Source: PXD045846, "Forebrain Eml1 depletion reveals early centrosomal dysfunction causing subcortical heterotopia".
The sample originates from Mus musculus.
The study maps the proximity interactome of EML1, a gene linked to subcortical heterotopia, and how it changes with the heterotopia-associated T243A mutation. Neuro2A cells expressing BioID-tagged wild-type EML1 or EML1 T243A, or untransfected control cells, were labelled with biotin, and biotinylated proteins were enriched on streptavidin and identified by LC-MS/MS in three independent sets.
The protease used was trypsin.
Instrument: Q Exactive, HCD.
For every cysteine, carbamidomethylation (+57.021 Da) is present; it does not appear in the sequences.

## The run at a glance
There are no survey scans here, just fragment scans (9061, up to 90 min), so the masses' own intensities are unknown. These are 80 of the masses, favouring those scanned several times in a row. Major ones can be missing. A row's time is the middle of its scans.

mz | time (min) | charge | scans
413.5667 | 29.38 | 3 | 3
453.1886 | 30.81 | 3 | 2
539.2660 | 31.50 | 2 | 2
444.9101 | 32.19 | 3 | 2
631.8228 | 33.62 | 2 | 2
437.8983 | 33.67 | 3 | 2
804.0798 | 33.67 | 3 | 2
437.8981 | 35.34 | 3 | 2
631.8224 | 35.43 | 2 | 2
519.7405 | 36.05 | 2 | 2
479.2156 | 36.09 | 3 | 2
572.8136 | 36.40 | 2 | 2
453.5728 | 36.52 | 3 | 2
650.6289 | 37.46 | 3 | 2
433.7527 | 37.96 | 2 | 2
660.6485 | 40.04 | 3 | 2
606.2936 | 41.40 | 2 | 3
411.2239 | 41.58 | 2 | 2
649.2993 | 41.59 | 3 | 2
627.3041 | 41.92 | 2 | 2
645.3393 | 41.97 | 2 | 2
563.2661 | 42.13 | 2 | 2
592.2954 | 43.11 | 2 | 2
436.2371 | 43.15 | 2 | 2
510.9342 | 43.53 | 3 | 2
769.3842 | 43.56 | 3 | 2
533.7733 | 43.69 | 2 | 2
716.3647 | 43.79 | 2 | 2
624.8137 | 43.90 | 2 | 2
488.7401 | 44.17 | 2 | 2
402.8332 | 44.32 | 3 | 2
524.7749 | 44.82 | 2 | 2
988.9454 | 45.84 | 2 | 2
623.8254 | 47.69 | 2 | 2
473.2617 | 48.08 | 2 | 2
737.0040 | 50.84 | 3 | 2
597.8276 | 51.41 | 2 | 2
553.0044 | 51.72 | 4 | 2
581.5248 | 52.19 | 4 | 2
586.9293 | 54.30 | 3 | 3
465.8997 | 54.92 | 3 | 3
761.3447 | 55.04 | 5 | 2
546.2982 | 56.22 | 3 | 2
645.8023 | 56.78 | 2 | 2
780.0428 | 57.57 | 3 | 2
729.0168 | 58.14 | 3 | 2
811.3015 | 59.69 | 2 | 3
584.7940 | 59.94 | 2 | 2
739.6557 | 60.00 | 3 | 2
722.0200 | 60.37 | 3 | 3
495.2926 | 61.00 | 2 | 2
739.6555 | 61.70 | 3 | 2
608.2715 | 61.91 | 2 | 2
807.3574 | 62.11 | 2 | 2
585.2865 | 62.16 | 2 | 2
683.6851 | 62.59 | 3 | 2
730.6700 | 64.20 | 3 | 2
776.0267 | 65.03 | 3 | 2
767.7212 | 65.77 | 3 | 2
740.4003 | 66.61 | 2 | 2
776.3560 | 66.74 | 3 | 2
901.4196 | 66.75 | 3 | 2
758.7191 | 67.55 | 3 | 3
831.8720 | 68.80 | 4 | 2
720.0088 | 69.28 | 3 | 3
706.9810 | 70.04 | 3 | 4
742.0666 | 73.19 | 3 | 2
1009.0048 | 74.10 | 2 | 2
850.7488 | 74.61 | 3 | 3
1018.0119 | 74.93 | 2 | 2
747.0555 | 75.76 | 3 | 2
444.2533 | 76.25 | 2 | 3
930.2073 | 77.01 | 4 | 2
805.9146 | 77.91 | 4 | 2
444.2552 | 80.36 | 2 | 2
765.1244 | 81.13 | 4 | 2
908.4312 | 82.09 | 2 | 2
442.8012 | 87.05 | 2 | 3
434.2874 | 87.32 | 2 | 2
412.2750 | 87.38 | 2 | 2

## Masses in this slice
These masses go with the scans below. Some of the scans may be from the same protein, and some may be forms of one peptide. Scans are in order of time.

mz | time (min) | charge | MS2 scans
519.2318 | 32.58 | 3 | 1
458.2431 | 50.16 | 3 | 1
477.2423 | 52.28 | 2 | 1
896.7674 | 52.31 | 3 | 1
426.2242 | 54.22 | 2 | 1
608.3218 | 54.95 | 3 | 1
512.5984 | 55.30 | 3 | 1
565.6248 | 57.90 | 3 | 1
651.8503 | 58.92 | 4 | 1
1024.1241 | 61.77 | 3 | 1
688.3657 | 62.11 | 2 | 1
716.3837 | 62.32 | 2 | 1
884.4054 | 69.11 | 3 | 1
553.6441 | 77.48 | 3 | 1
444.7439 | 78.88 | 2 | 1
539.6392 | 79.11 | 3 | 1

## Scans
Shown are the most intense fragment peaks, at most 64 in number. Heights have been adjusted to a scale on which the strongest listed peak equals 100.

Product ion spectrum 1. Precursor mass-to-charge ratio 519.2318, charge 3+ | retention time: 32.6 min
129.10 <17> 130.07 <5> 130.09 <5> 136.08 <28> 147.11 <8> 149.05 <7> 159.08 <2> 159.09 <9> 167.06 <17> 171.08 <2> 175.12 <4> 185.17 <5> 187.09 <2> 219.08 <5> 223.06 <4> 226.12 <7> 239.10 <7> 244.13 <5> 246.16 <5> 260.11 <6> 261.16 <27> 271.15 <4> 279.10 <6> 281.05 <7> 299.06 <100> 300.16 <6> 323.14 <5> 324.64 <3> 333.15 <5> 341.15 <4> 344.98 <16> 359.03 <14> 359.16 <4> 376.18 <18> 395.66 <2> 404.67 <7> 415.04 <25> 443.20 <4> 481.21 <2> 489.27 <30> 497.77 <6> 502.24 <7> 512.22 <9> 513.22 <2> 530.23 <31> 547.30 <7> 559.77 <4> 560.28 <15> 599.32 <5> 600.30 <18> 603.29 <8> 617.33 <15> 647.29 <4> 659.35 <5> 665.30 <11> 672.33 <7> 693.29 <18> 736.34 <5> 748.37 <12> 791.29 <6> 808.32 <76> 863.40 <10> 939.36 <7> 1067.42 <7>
Rank 1: NRDGSYDMQIDNK, probability 99%
Source protein: Methylcrotonoyl-CoA carboxylase subunit alpha, mitochondrial (Mccc1, Q99MR8)
Labelled peaks: y1-H2O (129.10), y1-NH3 (130.09), imm Y (136.08), y1 (147.11), y2-NH3 (244.13), int(MQ) (260.11), y2 (261.16), b2 (271.15), int(YD) (279.10), y5-H2O^2+ (300.16), y3-NH3 (359.16), y3 (376.18), b7-H2O^2+ (395.66), b7^2+ (404.67), b4 (443.20), y4 (489.27), a5 (502.24), b5-H2O (512.22), b5 (530.23), y5-H2O (599.32), y5-NH3 (600.30), y5 (617.33), a6 (665.30), b6 (693.29), y6 (748.37), b7-NH3 (791.29), b7 (808.32), y7 (863.40), b8 (939.36), b9 (1067.42)

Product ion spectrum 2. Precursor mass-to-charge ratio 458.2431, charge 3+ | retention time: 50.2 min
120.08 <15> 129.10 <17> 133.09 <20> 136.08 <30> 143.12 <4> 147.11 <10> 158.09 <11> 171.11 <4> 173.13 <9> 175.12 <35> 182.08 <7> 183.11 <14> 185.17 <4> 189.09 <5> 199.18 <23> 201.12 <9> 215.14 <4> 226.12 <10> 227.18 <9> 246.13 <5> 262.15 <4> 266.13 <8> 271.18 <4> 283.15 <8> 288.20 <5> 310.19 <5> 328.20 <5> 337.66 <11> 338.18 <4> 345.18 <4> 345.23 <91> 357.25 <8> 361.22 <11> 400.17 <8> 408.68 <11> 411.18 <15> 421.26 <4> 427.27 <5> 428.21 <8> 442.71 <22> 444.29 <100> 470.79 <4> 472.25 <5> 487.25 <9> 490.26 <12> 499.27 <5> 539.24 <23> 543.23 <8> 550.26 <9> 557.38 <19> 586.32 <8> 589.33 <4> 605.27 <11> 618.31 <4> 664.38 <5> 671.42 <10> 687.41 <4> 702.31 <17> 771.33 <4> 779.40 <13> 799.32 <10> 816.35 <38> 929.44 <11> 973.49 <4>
Rank 1: CLHQYNIVGLR, probability 99%
Source protein: Methylcrotonoyl-CoA carboxylase subunit alpha, mitochondrial (Mccc1, Q99MR8)
Labelled peaks: imm Y (136.08), int(GL-CO) (143.12), y1-NH3 (158.09), int(GL) (171.11), y1 (175.12), a2 (246.13), int(HQ) (266.13), y2-NH3 (271.18), y2 (288.20), y3-NH3 (328.20), y3 (345.23), b6-NH3^2+ (400.17), b6^2+ (408.68), b3 (411.18), y4-NH3 (427.27), y4 (444.29), b4 (539.24), int(HQYN) (543.23), y5 (557.38), y6 (671.42), b5 (702.31), b6-NH3 (799.32), b6 (816.35), b7 (929.44)

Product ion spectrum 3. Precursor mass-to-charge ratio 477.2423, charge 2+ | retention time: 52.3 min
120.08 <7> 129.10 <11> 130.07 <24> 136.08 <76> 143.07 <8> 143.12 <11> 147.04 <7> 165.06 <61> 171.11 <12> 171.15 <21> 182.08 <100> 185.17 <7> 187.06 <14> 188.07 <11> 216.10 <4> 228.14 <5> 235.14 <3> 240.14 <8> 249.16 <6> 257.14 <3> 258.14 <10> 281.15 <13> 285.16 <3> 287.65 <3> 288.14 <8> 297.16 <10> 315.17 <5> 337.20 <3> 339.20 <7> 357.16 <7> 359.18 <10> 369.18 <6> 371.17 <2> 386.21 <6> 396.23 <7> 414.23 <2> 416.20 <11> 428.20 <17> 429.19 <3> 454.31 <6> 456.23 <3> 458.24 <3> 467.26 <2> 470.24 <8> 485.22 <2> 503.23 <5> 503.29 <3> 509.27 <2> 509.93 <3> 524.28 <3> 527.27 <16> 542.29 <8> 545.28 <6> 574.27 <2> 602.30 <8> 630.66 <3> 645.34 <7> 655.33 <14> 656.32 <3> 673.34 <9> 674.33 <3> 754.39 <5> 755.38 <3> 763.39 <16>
Rank 1: MGVQSVAVY, probability 99%
Source protein: Methylcrotonoyl-CoA carboxylase subunit alpha, mitochondrial (Mccc1, Q99MR8)
Labelled peaks: imm Y (136.08), y1 (182.08), int(SVA-H2O) (240.14), int(SVA) (258.14), y2 (281.15), b3 (288.14), int(VQS-H2O) (297.16), int(VQS) (315.17), int(QSVA) (386.21), b4 (416.20), b5-H2O (485.22), b5 (503.23), b6 (602.30), a7 (645.34), b7-H2O (655.33), b7 (673.34), b8-H2O (754.39), b8-NH3 (755.38)

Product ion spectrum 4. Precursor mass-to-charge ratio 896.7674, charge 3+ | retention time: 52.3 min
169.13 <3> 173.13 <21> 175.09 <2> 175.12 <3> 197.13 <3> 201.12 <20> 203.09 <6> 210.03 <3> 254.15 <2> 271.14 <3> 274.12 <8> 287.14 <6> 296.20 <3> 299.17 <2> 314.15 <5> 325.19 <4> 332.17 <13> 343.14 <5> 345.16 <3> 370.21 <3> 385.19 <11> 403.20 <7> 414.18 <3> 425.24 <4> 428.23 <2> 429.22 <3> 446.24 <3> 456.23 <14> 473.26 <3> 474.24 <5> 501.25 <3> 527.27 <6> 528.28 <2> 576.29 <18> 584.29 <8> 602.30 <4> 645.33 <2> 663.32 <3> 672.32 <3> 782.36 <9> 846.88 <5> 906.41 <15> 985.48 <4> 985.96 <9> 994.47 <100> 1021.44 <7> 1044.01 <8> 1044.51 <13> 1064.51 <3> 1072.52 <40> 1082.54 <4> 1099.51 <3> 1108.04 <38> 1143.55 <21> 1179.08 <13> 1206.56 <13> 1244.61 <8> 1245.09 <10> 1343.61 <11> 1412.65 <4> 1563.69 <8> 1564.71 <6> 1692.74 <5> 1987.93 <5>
Rank 1: SIMAAAGVPVVEGYHGKDQSDQCLR, probability 99%
Source protein: Methylcrotonoyl-CoA carboxylase subunit alpha, mitochondrial (Mccc1, Q99MR8)
Labelled peaks: int(VP-CO) (169.13), a2 (173.13), int(MA-CO) (175.09), y1 (175.12), int(VP) (197.13), b2 (201.12), int(MA) (203.09), int(GVP) (254.15), int(AAAG) (271.14), int(CL) (274.12), int(VPV) (296.20), int(AAGV) (299.17), b3-H2O (314.15), int(AGVP) (325.19), b3 (332.17), int(MAAA) (345.16), b4-H2O (385.19), b4 (403.20), int(PVVE) (425.24), a5 (446.24), b5-H2O (456.23), b5 (474.24), b6-H2O (527.27), y4 (576.29), b7-H2O (584.29), b7 (602.30), int(PVVEGY) (645.33), y11^2+ (672.32), y13^2+ (782.36), y14^2+ (846.88), y7 (906.41), y17-H2O^2+ (985.48), y17-NH3^2+ (985.96), y17^2+ (994.47), y8 (1021.44), y18^2+ (1044.01), y18^2+ M+1 (1044.51), y19^2+ (1072.52), y20-NH3^2+ (1099.51), y20^2+ (1108.04), y21^2+ (1143.55), y22^2+ (1179.08), y10 (1206.56), y23^2+ (1244.61), y11 (1343.61), y13 (1563.69), y14 (1692.74), y17 (1987.93)

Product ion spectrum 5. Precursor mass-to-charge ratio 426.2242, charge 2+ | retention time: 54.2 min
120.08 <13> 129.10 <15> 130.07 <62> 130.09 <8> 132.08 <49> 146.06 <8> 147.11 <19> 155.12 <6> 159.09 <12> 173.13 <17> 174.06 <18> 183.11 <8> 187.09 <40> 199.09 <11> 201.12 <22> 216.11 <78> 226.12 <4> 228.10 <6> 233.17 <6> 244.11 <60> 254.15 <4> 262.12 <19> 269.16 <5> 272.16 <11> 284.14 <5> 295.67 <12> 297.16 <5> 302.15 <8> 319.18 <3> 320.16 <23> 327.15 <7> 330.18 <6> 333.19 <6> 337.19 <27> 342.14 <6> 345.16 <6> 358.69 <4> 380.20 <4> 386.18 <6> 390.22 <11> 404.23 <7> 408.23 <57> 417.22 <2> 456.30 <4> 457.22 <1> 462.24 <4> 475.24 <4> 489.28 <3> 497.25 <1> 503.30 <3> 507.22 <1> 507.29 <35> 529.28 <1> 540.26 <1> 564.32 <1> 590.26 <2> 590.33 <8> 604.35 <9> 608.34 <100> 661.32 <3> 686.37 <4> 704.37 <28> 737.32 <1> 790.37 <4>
Rank 1: no confident match

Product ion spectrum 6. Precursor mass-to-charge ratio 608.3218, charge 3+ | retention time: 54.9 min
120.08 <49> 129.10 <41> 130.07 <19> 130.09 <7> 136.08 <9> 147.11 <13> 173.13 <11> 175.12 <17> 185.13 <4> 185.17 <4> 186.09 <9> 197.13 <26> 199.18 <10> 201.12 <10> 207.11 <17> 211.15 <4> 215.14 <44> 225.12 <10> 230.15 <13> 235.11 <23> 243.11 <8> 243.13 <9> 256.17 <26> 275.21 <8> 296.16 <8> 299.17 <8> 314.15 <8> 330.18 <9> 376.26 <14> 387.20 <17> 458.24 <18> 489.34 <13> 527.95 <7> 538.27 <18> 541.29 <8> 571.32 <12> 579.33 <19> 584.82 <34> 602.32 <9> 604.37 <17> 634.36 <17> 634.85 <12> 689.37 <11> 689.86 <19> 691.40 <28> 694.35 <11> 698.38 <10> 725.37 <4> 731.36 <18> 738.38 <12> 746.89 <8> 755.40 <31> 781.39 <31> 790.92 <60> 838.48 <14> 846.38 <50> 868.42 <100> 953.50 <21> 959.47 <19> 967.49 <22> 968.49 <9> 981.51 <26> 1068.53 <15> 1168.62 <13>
Rank 1: ELANQVSKDFSDITKK, probability 99%
Source protein: Nucleolar RNA helicase 2 (Ddx21, Q9JIK5)
Labelled peaks: imm F (120.08), y1-H2O (129.10), y1-NH3 (130.09), y1 (147.11), int(LA) (185.13), int(AN) (186.09), int(FS-CO) (207.11), a2 (215.14), b2-H2O (225.12), int(TK) (230.15), int(FS) (235.11), int(NQ) (243.11), b2 (243.13), y2 (275.21), b3-H2O (296.16), int(LAN) (299.17), int(ANQ) (314.15), y3 (376.26), y4 (489.34), b5-H2O (538.27), y9^2+ (541.29), y10^2+ (584.82), precursor-H2O^3+ (602.32), y5 (604.37), y12-H2O^2+ (689.37), y12-NH3^2+ (689.86), y6 (691.40), y12^2+ (698.38), y13-NH3^2+ (746.89), y13^2+ (755.40), y14^2+ (790.92), y8 (953.50), b9-H2O (967.49), y10 (1168.62)

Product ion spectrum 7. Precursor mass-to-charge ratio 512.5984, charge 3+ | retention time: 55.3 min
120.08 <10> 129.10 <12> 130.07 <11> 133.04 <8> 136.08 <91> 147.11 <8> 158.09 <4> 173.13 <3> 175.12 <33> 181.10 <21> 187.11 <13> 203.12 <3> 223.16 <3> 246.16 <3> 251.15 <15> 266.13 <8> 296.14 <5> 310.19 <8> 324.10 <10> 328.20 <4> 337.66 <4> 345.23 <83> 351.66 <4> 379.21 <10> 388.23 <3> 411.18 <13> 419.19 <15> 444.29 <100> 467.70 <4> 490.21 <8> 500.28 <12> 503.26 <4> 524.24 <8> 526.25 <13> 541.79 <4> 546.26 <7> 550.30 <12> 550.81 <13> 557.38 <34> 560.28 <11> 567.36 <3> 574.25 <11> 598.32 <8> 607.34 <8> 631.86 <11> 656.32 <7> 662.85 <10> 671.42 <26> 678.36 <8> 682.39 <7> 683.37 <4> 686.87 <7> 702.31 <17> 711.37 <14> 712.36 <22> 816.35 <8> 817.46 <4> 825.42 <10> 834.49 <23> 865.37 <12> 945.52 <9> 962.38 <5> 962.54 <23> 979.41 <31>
Relative to scan 2, this peptide measures about 163.07 Da heavier. Shared peaks include that scan's y1, y3, y4, y5 and y6. Moved by the same mass, divided by the ion's charge: that scan's b3 to 574.25 (b4 here), b4 to 702.31 (b5 here), b5 to 865.37 (b6 here), b6 to 979.41 (b7 here), b6^2+ to 490.21 (b7^2+ here).
Rank 1: YCLHQYNIVGLR, probability 99%
Source protein: Methylcrotonoyl-CoA carboxylase subunit alpha, mitochondrial (Mccc1, Q99MR8)
Labelled peaks: imm C(cam) (133.04), imm Y (136.08), y1-NH3 (158.09), y1 (175.12), int(LH-CO) (223.16), int(LH) (251.15), int(HQ) (266.13), b2 (324.10), y3-NH3 (328.20), y3 (345.23), b5^2+ (351.66), int(LHQ) (379.21), int(CLH) (411.18), y4 (444.29), b7^2+ (490.21), y9-NH3^2+ (541.79), y9^2+ (550.30), y9^2+ M+1 (550.81), y5 (557.38), b4 (574.25), y6 (671.42), y11-NH3^2+ (678.36), y11^2+ (686.87), b5 (702.31), y7-NH3 (817.46), y7 (834.49), b6 (865.37), y8-NH3 (945.52), b7-NH3 (962.38), y8 (962.54), b7 (979.41)

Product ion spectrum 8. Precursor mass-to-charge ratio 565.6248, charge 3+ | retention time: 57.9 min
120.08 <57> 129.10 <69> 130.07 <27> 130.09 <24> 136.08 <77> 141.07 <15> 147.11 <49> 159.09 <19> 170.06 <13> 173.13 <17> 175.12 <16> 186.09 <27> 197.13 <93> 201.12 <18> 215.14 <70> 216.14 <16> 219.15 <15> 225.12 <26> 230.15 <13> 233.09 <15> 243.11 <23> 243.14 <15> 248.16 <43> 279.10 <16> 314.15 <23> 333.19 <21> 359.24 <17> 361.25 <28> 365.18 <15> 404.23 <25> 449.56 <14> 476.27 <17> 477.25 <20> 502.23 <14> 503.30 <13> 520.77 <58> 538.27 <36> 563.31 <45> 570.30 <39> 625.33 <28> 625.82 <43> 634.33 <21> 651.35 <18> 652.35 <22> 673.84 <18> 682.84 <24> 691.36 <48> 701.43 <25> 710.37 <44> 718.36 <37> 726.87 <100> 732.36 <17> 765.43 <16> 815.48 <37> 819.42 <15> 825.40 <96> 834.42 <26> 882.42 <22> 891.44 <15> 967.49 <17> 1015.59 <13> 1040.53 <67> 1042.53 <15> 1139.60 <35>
Relative to scan 6, this peptide measures about 128.09 Da lighter. The peaks in common include that scan's b2 and y1. Shifted by that mass: scan 6's y3 to 248.16 (y2 here), y4 to 361.25 (y3 here), y5 to 476.27 (y4 here), y6 to 563.31 (y5 here), y8 to 825.40 (y7 here).
Rank 1: ELANQVSKDFSDITK, probability 99%
Source protein: Nucleolar RNA helicase 2 (Ddx21, Q9JIK5)
Labelled peaks: imm F (120.08), y1-H2O (129.10), y1-NH3 (130.09), y1 (147.11), int(AN) (186.09), a2 (215.14), int(SK) (216.14), b2-H2O (225.12), y2-H2O (230.15), int(NQ) (243.11), b2 (243.14), y2 (248.16), int(ANQ) (314.15), y3 (361.25), y4 (476.27), y8^2+ (477.25), y9^2+ (520.77), b5-H2O (538.27), y5 (563.31), y10^2+ (570.30), y11-H2O^2+ (625.33), y11-NH3^2+ (625.82), y11^2+ (634.33), y12-NH3^2+ (682.84), y12^2+ (691.36), y6 (710.37), y13-NH3^2+ (718.36), y13^2+ (726.87), y7 (825.40), b9-H2O (967.49), y9 (1040.53), y10 (1139.60)

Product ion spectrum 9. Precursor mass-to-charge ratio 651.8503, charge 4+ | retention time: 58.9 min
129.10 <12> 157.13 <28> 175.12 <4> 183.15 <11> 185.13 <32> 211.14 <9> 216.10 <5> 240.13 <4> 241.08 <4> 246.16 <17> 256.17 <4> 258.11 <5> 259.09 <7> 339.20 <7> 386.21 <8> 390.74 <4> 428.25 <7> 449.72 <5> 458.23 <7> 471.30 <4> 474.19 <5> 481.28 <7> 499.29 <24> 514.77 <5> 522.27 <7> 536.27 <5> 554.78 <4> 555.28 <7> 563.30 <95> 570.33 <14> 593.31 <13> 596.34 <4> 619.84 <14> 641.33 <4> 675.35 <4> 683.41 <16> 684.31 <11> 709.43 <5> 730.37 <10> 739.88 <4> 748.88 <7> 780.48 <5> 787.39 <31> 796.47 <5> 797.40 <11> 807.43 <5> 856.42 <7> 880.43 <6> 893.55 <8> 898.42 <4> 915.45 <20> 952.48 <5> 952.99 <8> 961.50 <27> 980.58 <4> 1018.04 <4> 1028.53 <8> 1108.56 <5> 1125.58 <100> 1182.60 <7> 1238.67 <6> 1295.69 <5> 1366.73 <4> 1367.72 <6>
Rank 1: IAAGEKIPLSQEEIPLQGHAFEAR, probability 99%
Source protein: Methylcrotonoyl-CoA carboxylase subunit alpha, mitochondrial (Mccc1, Q99MR8)
Labelled peaks: a2 (157.13), y1 (175.12), int(IP-CO) (183.15), b2 (185.13), int(IP) (211.14), int(SQ) (216.10), int(EE-H2O) (241.08), y2 (246.16), b3 (256.17), int(QE) (258.11), int(EE) (259.09), int(PLQ) (339.20), int(AGEK) (386.21), b8^2+ (390.74), int(GEKI) (428.25), y8-NH3^2+ (449.72), y8^2+ (458.23), int(SQEE) (474.19), y9^2+ (514.77), y4 (522.27), y10-NH3^2+ (554.78), int(PLSQE) (555.28), y10^2+ (563.30), b6 (570.33), y5 (593.31), y11^2+ (619.84), y17^3+ (641.33), b13-NH3^2+ (675.35), b7 (683.41), y6 (730.37), y13-H2O^2+ (739.88), y13^2+ (748.88), y7 (787.39), y22^3+ (807.43), y15^2+ (856.42), b9 (893.55), y8-NH3 (898.42), y8 (915.45), y17-H2O^2+ (952.48), y17-NH3^2+ (952.99), y17^2+ (961.50), b10 (980.58), y18^2+ (1018.04), y9 (1028.53), y10-NH3 (1108.56), y10 (1125.58), y11 (1238.67), b13 (1366.73), y12 (1367.72)

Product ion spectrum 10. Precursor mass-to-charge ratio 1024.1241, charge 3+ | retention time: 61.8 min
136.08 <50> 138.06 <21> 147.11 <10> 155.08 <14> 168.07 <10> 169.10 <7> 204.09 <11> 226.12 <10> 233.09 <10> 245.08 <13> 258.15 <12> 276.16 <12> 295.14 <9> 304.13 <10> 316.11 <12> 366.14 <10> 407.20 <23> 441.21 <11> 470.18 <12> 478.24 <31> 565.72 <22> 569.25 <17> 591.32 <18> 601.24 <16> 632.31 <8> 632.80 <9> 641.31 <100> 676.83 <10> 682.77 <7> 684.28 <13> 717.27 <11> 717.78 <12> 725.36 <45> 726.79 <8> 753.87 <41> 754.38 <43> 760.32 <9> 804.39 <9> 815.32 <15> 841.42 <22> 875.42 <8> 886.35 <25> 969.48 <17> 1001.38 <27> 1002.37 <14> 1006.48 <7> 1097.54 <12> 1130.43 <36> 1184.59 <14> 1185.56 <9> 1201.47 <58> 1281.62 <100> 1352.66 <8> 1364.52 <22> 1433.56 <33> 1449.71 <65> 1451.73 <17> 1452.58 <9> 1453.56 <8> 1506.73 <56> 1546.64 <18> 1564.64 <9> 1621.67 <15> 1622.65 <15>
Rank 1: NSMHVDMADEAYSIGPAPSQQSYLAMEK, probability 99%
Source protein: Methylcrotonoyl-CoA carboxylase subunit alpha, mitochondrial (Mccc1, Q99MR8)
Labelled peaks: imm Y (136.08), y1 (147.11), int(GP) (155.08), int(PA) (169.10), int(GPA) (226.12), int(DE) (245.08), y2-H2O (258.15), y2 (276.16), int(ADE) (316.11), y3 (407.20), int(PSQQ) (441.21), b4 (470.18), y4 (478.24), b10^2+ (565.72), b5 (569.25), y5 (591.32), b11^2+ (601.24), y11-H2O^2+ (632.31), y11-NH3^2+ (632.80), y11^2+ (641.31), y12^2+ (676.83), b12^2+ (682.77), b6 (684.28), b13-H2O^2+ (717.27), b13-NH3^2+ (717.78), y13^2+ (725.36), y14^2+ (753.87), y6 (754.38), b7 (815.32), y7 (841.42), b8 (886.35), y8 (969.48), b9 (1001.38), y9 (1097.54), b10 (1130.43), b11 (1201.47), y11 (1281.62), y12 (1352.66), b12 (1364.52), b13-H2O (1433.56), y13 (1449.71), y14 (1506.73), b14-H2O (1546.64), b14 (1564.64), b15 (1621.67)

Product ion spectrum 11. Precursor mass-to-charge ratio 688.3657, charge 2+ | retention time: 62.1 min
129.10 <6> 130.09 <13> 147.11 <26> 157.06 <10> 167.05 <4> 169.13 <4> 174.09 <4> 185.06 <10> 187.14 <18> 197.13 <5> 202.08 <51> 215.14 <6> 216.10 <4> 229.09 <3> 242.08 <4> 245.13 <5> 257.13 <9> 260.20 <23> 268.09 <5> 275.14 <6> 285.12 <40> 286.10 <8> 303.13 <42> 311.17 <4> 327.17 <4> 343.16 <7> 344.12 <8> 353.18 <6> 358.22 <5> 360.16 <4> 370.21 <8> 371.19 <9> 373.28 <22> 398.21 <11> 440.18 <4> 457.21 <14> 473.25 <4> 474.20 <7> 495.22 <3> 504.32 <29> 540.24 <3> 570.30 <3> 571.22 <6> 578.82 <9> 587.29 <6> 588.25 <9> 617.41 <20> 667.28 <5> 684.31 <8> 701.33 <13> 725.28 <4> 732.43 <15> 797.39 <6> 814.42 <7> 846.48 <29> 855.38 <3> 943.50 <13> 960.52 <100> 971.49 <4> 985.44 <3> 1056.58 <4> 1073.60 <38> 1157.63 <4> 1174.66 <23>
Rank 1: no confident match

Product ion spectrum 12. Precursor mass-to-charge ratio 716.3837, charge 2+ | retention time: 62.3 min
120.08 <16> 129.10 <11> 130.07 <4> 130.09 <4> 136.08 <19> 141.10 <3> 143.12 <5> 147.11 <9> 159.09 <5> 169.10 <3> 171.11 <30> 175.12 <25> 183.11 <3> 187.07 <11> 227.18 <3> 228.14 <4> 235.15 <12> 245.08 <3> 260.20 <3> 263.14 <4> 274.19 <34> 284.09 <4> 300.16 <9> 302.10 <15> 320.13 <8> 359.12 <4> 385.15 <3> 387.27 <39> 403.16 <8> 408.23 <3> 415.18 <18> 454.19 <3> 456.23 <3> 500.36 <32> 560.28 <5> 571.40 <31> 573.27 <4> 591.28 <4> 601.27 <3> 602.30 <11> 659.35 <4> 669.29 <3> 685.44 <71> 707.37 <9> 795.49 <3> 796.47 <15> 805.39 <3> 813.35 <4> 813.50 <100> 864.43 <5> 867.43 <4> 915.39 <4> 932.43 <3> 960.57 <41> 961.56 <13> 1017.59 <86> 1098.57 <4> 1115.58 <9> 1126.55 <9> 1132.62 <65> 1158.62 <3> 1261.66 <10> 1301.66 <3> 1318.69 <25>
Rank 1: LGEDGFQNAILVR, probability 75%
Labelled peaks: imm F (120.08), a2 (143.12), b2 (171.11), y1 (175.12), int(GE) (187.07), int(IL) (227.18), int(ED) (245.08), y2 (274.19), int(GED-H2O) (284.09), b3 (300.16), int(GED) (302.10), int(DGF) (320.13), int(GEDG) (359.12), y3 (387.27), b4 (415.18), b5-H2O (454.19), y4 (500.36), y5 (571.40), b6-H2O (601.27), y6 (685.44), y7-NH3 (796.47), y7 (813.50), b9-NH3 (915.39), y8 (960.57), y9 (1017.59), y10-NH3 (1115.58), y10 (1132.62), y11 (1261.66), y12-NH3 (1301.66), y12 (1318.69)

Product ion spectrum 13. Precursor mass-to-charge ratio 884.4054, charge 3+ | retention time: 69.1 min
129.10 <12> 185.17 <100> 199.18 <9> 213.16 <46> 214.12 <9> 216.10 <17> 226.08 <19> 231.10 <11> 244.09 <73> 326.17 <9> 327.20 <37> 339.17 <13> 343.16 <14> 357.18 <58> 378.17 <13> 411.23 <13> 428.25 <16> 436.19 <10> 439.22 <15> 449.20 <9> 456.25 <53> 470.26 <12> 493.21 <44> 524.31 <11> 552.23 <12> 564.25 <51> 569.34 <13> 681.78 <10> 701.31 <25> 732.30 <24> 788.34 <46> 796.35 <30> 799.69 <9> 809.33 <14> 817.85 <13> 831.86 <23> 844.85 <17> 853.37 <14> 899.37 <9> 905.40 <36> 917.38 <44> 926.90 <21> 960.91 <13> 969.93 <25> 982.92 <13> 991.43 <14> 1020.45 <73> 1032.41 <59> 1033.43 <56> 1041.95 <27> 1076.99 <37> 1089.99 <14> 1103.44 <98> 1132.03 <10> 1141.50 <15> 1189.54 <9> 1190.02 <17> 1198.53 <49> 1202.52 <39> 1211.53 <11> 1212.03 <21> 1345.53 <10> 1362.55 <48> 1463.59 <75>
Rank 1: unknown

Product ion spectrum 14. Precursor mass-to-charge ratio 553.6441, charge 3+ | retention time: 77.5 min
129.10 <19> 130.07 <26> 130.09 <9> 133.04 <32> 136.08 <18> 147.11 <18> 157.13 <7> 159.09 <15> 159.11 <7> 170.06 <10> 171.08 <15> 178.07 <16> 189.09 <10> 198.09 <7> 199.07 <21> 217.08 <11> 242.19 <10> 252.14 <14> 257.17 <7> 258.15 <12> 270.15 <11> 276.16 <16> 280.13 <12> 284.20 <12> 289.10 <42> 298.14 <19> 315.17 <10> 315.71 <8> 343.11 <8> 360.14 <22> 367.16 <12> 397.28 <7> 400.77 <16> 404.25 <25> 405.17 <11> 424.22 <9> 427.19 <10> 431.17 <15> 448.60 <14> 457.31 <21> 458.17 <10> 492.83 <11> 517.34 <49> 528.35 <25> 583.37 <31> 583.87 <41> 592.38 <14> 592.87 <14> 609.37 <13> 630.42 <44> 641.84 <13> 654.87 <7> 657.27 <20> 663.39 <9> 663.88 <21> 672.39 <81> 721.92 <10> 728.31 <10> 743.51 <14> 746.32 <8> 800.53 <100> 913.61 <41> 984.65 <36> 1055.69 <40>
Rank 1: ESVCQAALGLILKEK, probability 99%
Source protein: Methylcrotonoyl-CoA carboxylase subunit alpha, mitochondrial (Mccc1, Q99MR8)
Labelled peaks: y1-H2O (129.10), y1-NH3 (130.09), imm C(cam) (133.04), y1 (147.11), a2 (189.09), b2-H2O (199.07), b2 (217.08), int(LK) (242.19), y2-H2O (258.15), y2 (276.16), int(LGL) (284.20), int(CQ) (289.10), b3-H2O (298.14), y5^2+ (315.71), int(CQA) (360.14), int(LGLI) (397.28), y7^2+ (400.77), y3 (404.25), int(CQAA) (431.17), y12^3+ (448.60), y8^2+ (457.31), b4-H2O (458.17), y9^2+ (492.83), y4 (517.34), y10^2+ (528.35), y11-H2O^2+ (583.37), y11-NH3^2+ (583.87), y11^2+ (592.38), y11^2+ M+1 (592.87), y5 (630.42), b6-H2O (657.27), y12-H2O^2+ (663.39), y12-NH3^2+ (663.88), y12^2+ (672.39), y13^2+ (721.92), b7-H2O (728.31), y6 (743.51), b7 (746.32), y7 (800.53), y8 (913.61), y9 (984.65), y10 (1055.69)

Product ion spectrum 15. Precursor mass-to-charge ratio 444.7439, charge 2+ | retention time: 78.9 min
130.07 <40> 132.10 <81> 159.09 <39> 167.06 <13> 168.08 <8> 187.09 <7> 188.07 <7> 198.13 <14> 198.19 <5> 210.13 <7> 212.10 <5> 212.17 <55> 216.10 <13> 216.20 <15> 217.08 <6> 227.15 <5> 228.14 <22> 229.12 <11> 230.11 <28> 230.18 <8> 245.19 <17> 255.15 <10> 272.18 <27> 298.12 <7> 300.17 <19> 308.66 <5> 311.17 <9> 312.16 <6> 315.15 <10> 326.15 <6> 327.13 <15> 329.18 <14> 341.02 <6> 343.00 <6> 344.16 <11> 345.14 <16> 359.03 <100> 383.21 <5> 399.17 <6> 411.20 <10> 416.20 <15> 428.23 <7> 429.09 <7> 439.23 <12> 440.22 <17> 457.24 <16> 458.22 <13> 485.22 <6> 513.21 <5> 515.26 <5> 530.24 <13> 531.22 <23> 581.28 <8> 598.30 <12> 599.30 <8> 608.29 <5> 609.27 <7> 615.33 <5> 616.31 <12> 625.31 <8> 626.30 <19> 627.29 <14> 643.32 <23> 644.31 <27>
Rank 1: not identified

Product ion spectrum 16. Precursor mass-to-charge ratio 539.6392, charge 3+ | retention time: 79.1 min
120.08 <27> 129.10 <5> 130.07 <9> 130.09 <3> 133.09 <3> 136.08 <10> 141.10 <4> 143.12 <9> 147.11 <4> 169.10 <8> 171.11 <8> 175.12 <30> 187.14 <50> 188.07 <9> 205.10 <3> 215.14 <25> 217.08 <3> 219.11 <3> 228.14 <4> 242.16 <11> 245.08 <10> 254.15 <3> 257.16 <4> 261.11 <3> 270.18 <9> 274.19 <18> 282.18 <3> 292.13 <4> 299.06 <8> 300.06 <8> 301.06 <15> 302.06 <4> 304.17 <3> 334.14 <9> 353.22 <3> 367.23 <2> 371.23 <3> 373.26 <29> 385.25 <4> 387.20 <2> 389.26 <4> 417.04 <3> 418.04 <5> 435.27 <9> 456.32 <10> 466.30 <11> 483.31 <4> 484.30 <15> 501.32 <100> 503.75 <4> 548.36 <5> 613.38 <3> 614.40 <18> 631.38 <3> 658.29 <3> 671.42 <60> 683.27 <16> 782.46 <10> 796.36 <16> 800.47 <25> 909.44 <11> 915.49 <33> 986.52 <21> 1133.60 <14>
Rank 1: none found

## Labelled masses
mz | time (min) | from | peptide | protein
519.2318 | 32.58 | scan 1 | NRDGSYDMQIDNK | Mccc1
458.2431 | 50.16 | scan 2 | CLHQYNIVGLR | Mccc1
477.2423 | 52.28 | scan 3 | MGVQSVAVY | Mccc1
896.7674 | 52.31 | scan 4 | SIMAAAGVPVVEGYHGKDQSDQCLR | Mccc1
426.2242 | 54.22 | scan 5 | unlabelled | -
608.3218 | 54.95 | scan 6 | ELANQVSKDFSDITKK | Ddx21
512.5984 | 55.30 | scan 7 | YCLHQYNIVGLR | Mccc1
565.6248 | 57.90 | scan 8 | ELANQVSKDFSDITK | Ddx21
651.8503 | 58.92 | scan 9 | IAAGEKIPLSQEEIPLQGHAFEAR | Mccc1
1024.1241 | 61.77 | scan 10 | NSMHVDMADEAYSIGPAPSQQSYLAMEK | Mccc1
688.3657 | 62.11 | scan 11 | unlabelled | -
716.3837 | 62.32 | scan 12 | LGEDGFQNAILVR (uncertain) | -
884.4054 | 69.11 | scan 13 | unlabelled | -
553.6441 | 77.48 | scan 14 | ESVCQAALGLILKEK | Mccc1
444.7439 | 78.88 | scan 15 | unlabelled | -
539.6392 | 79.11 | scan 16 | unlabelled | -

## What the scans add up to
- Scans 1, 2, 3, 4, 7, 9, 10 and 14: 8 peptides of Methylcrotonoyl-CoA carboxylase subunit alpha, mitochondrial (Mccc1, Q99MR8). These scans cover residues 67-75, 81-108, 164-188, 358-381, 449-460, 502-516 and 565-577 of its 717 residues.
- Scans 6 and 8: 2 peptides of Nucleolar RNA helicase 2 (Ddx21, Q9JIK5). These scans cover residues 343-358 of its 851 residues.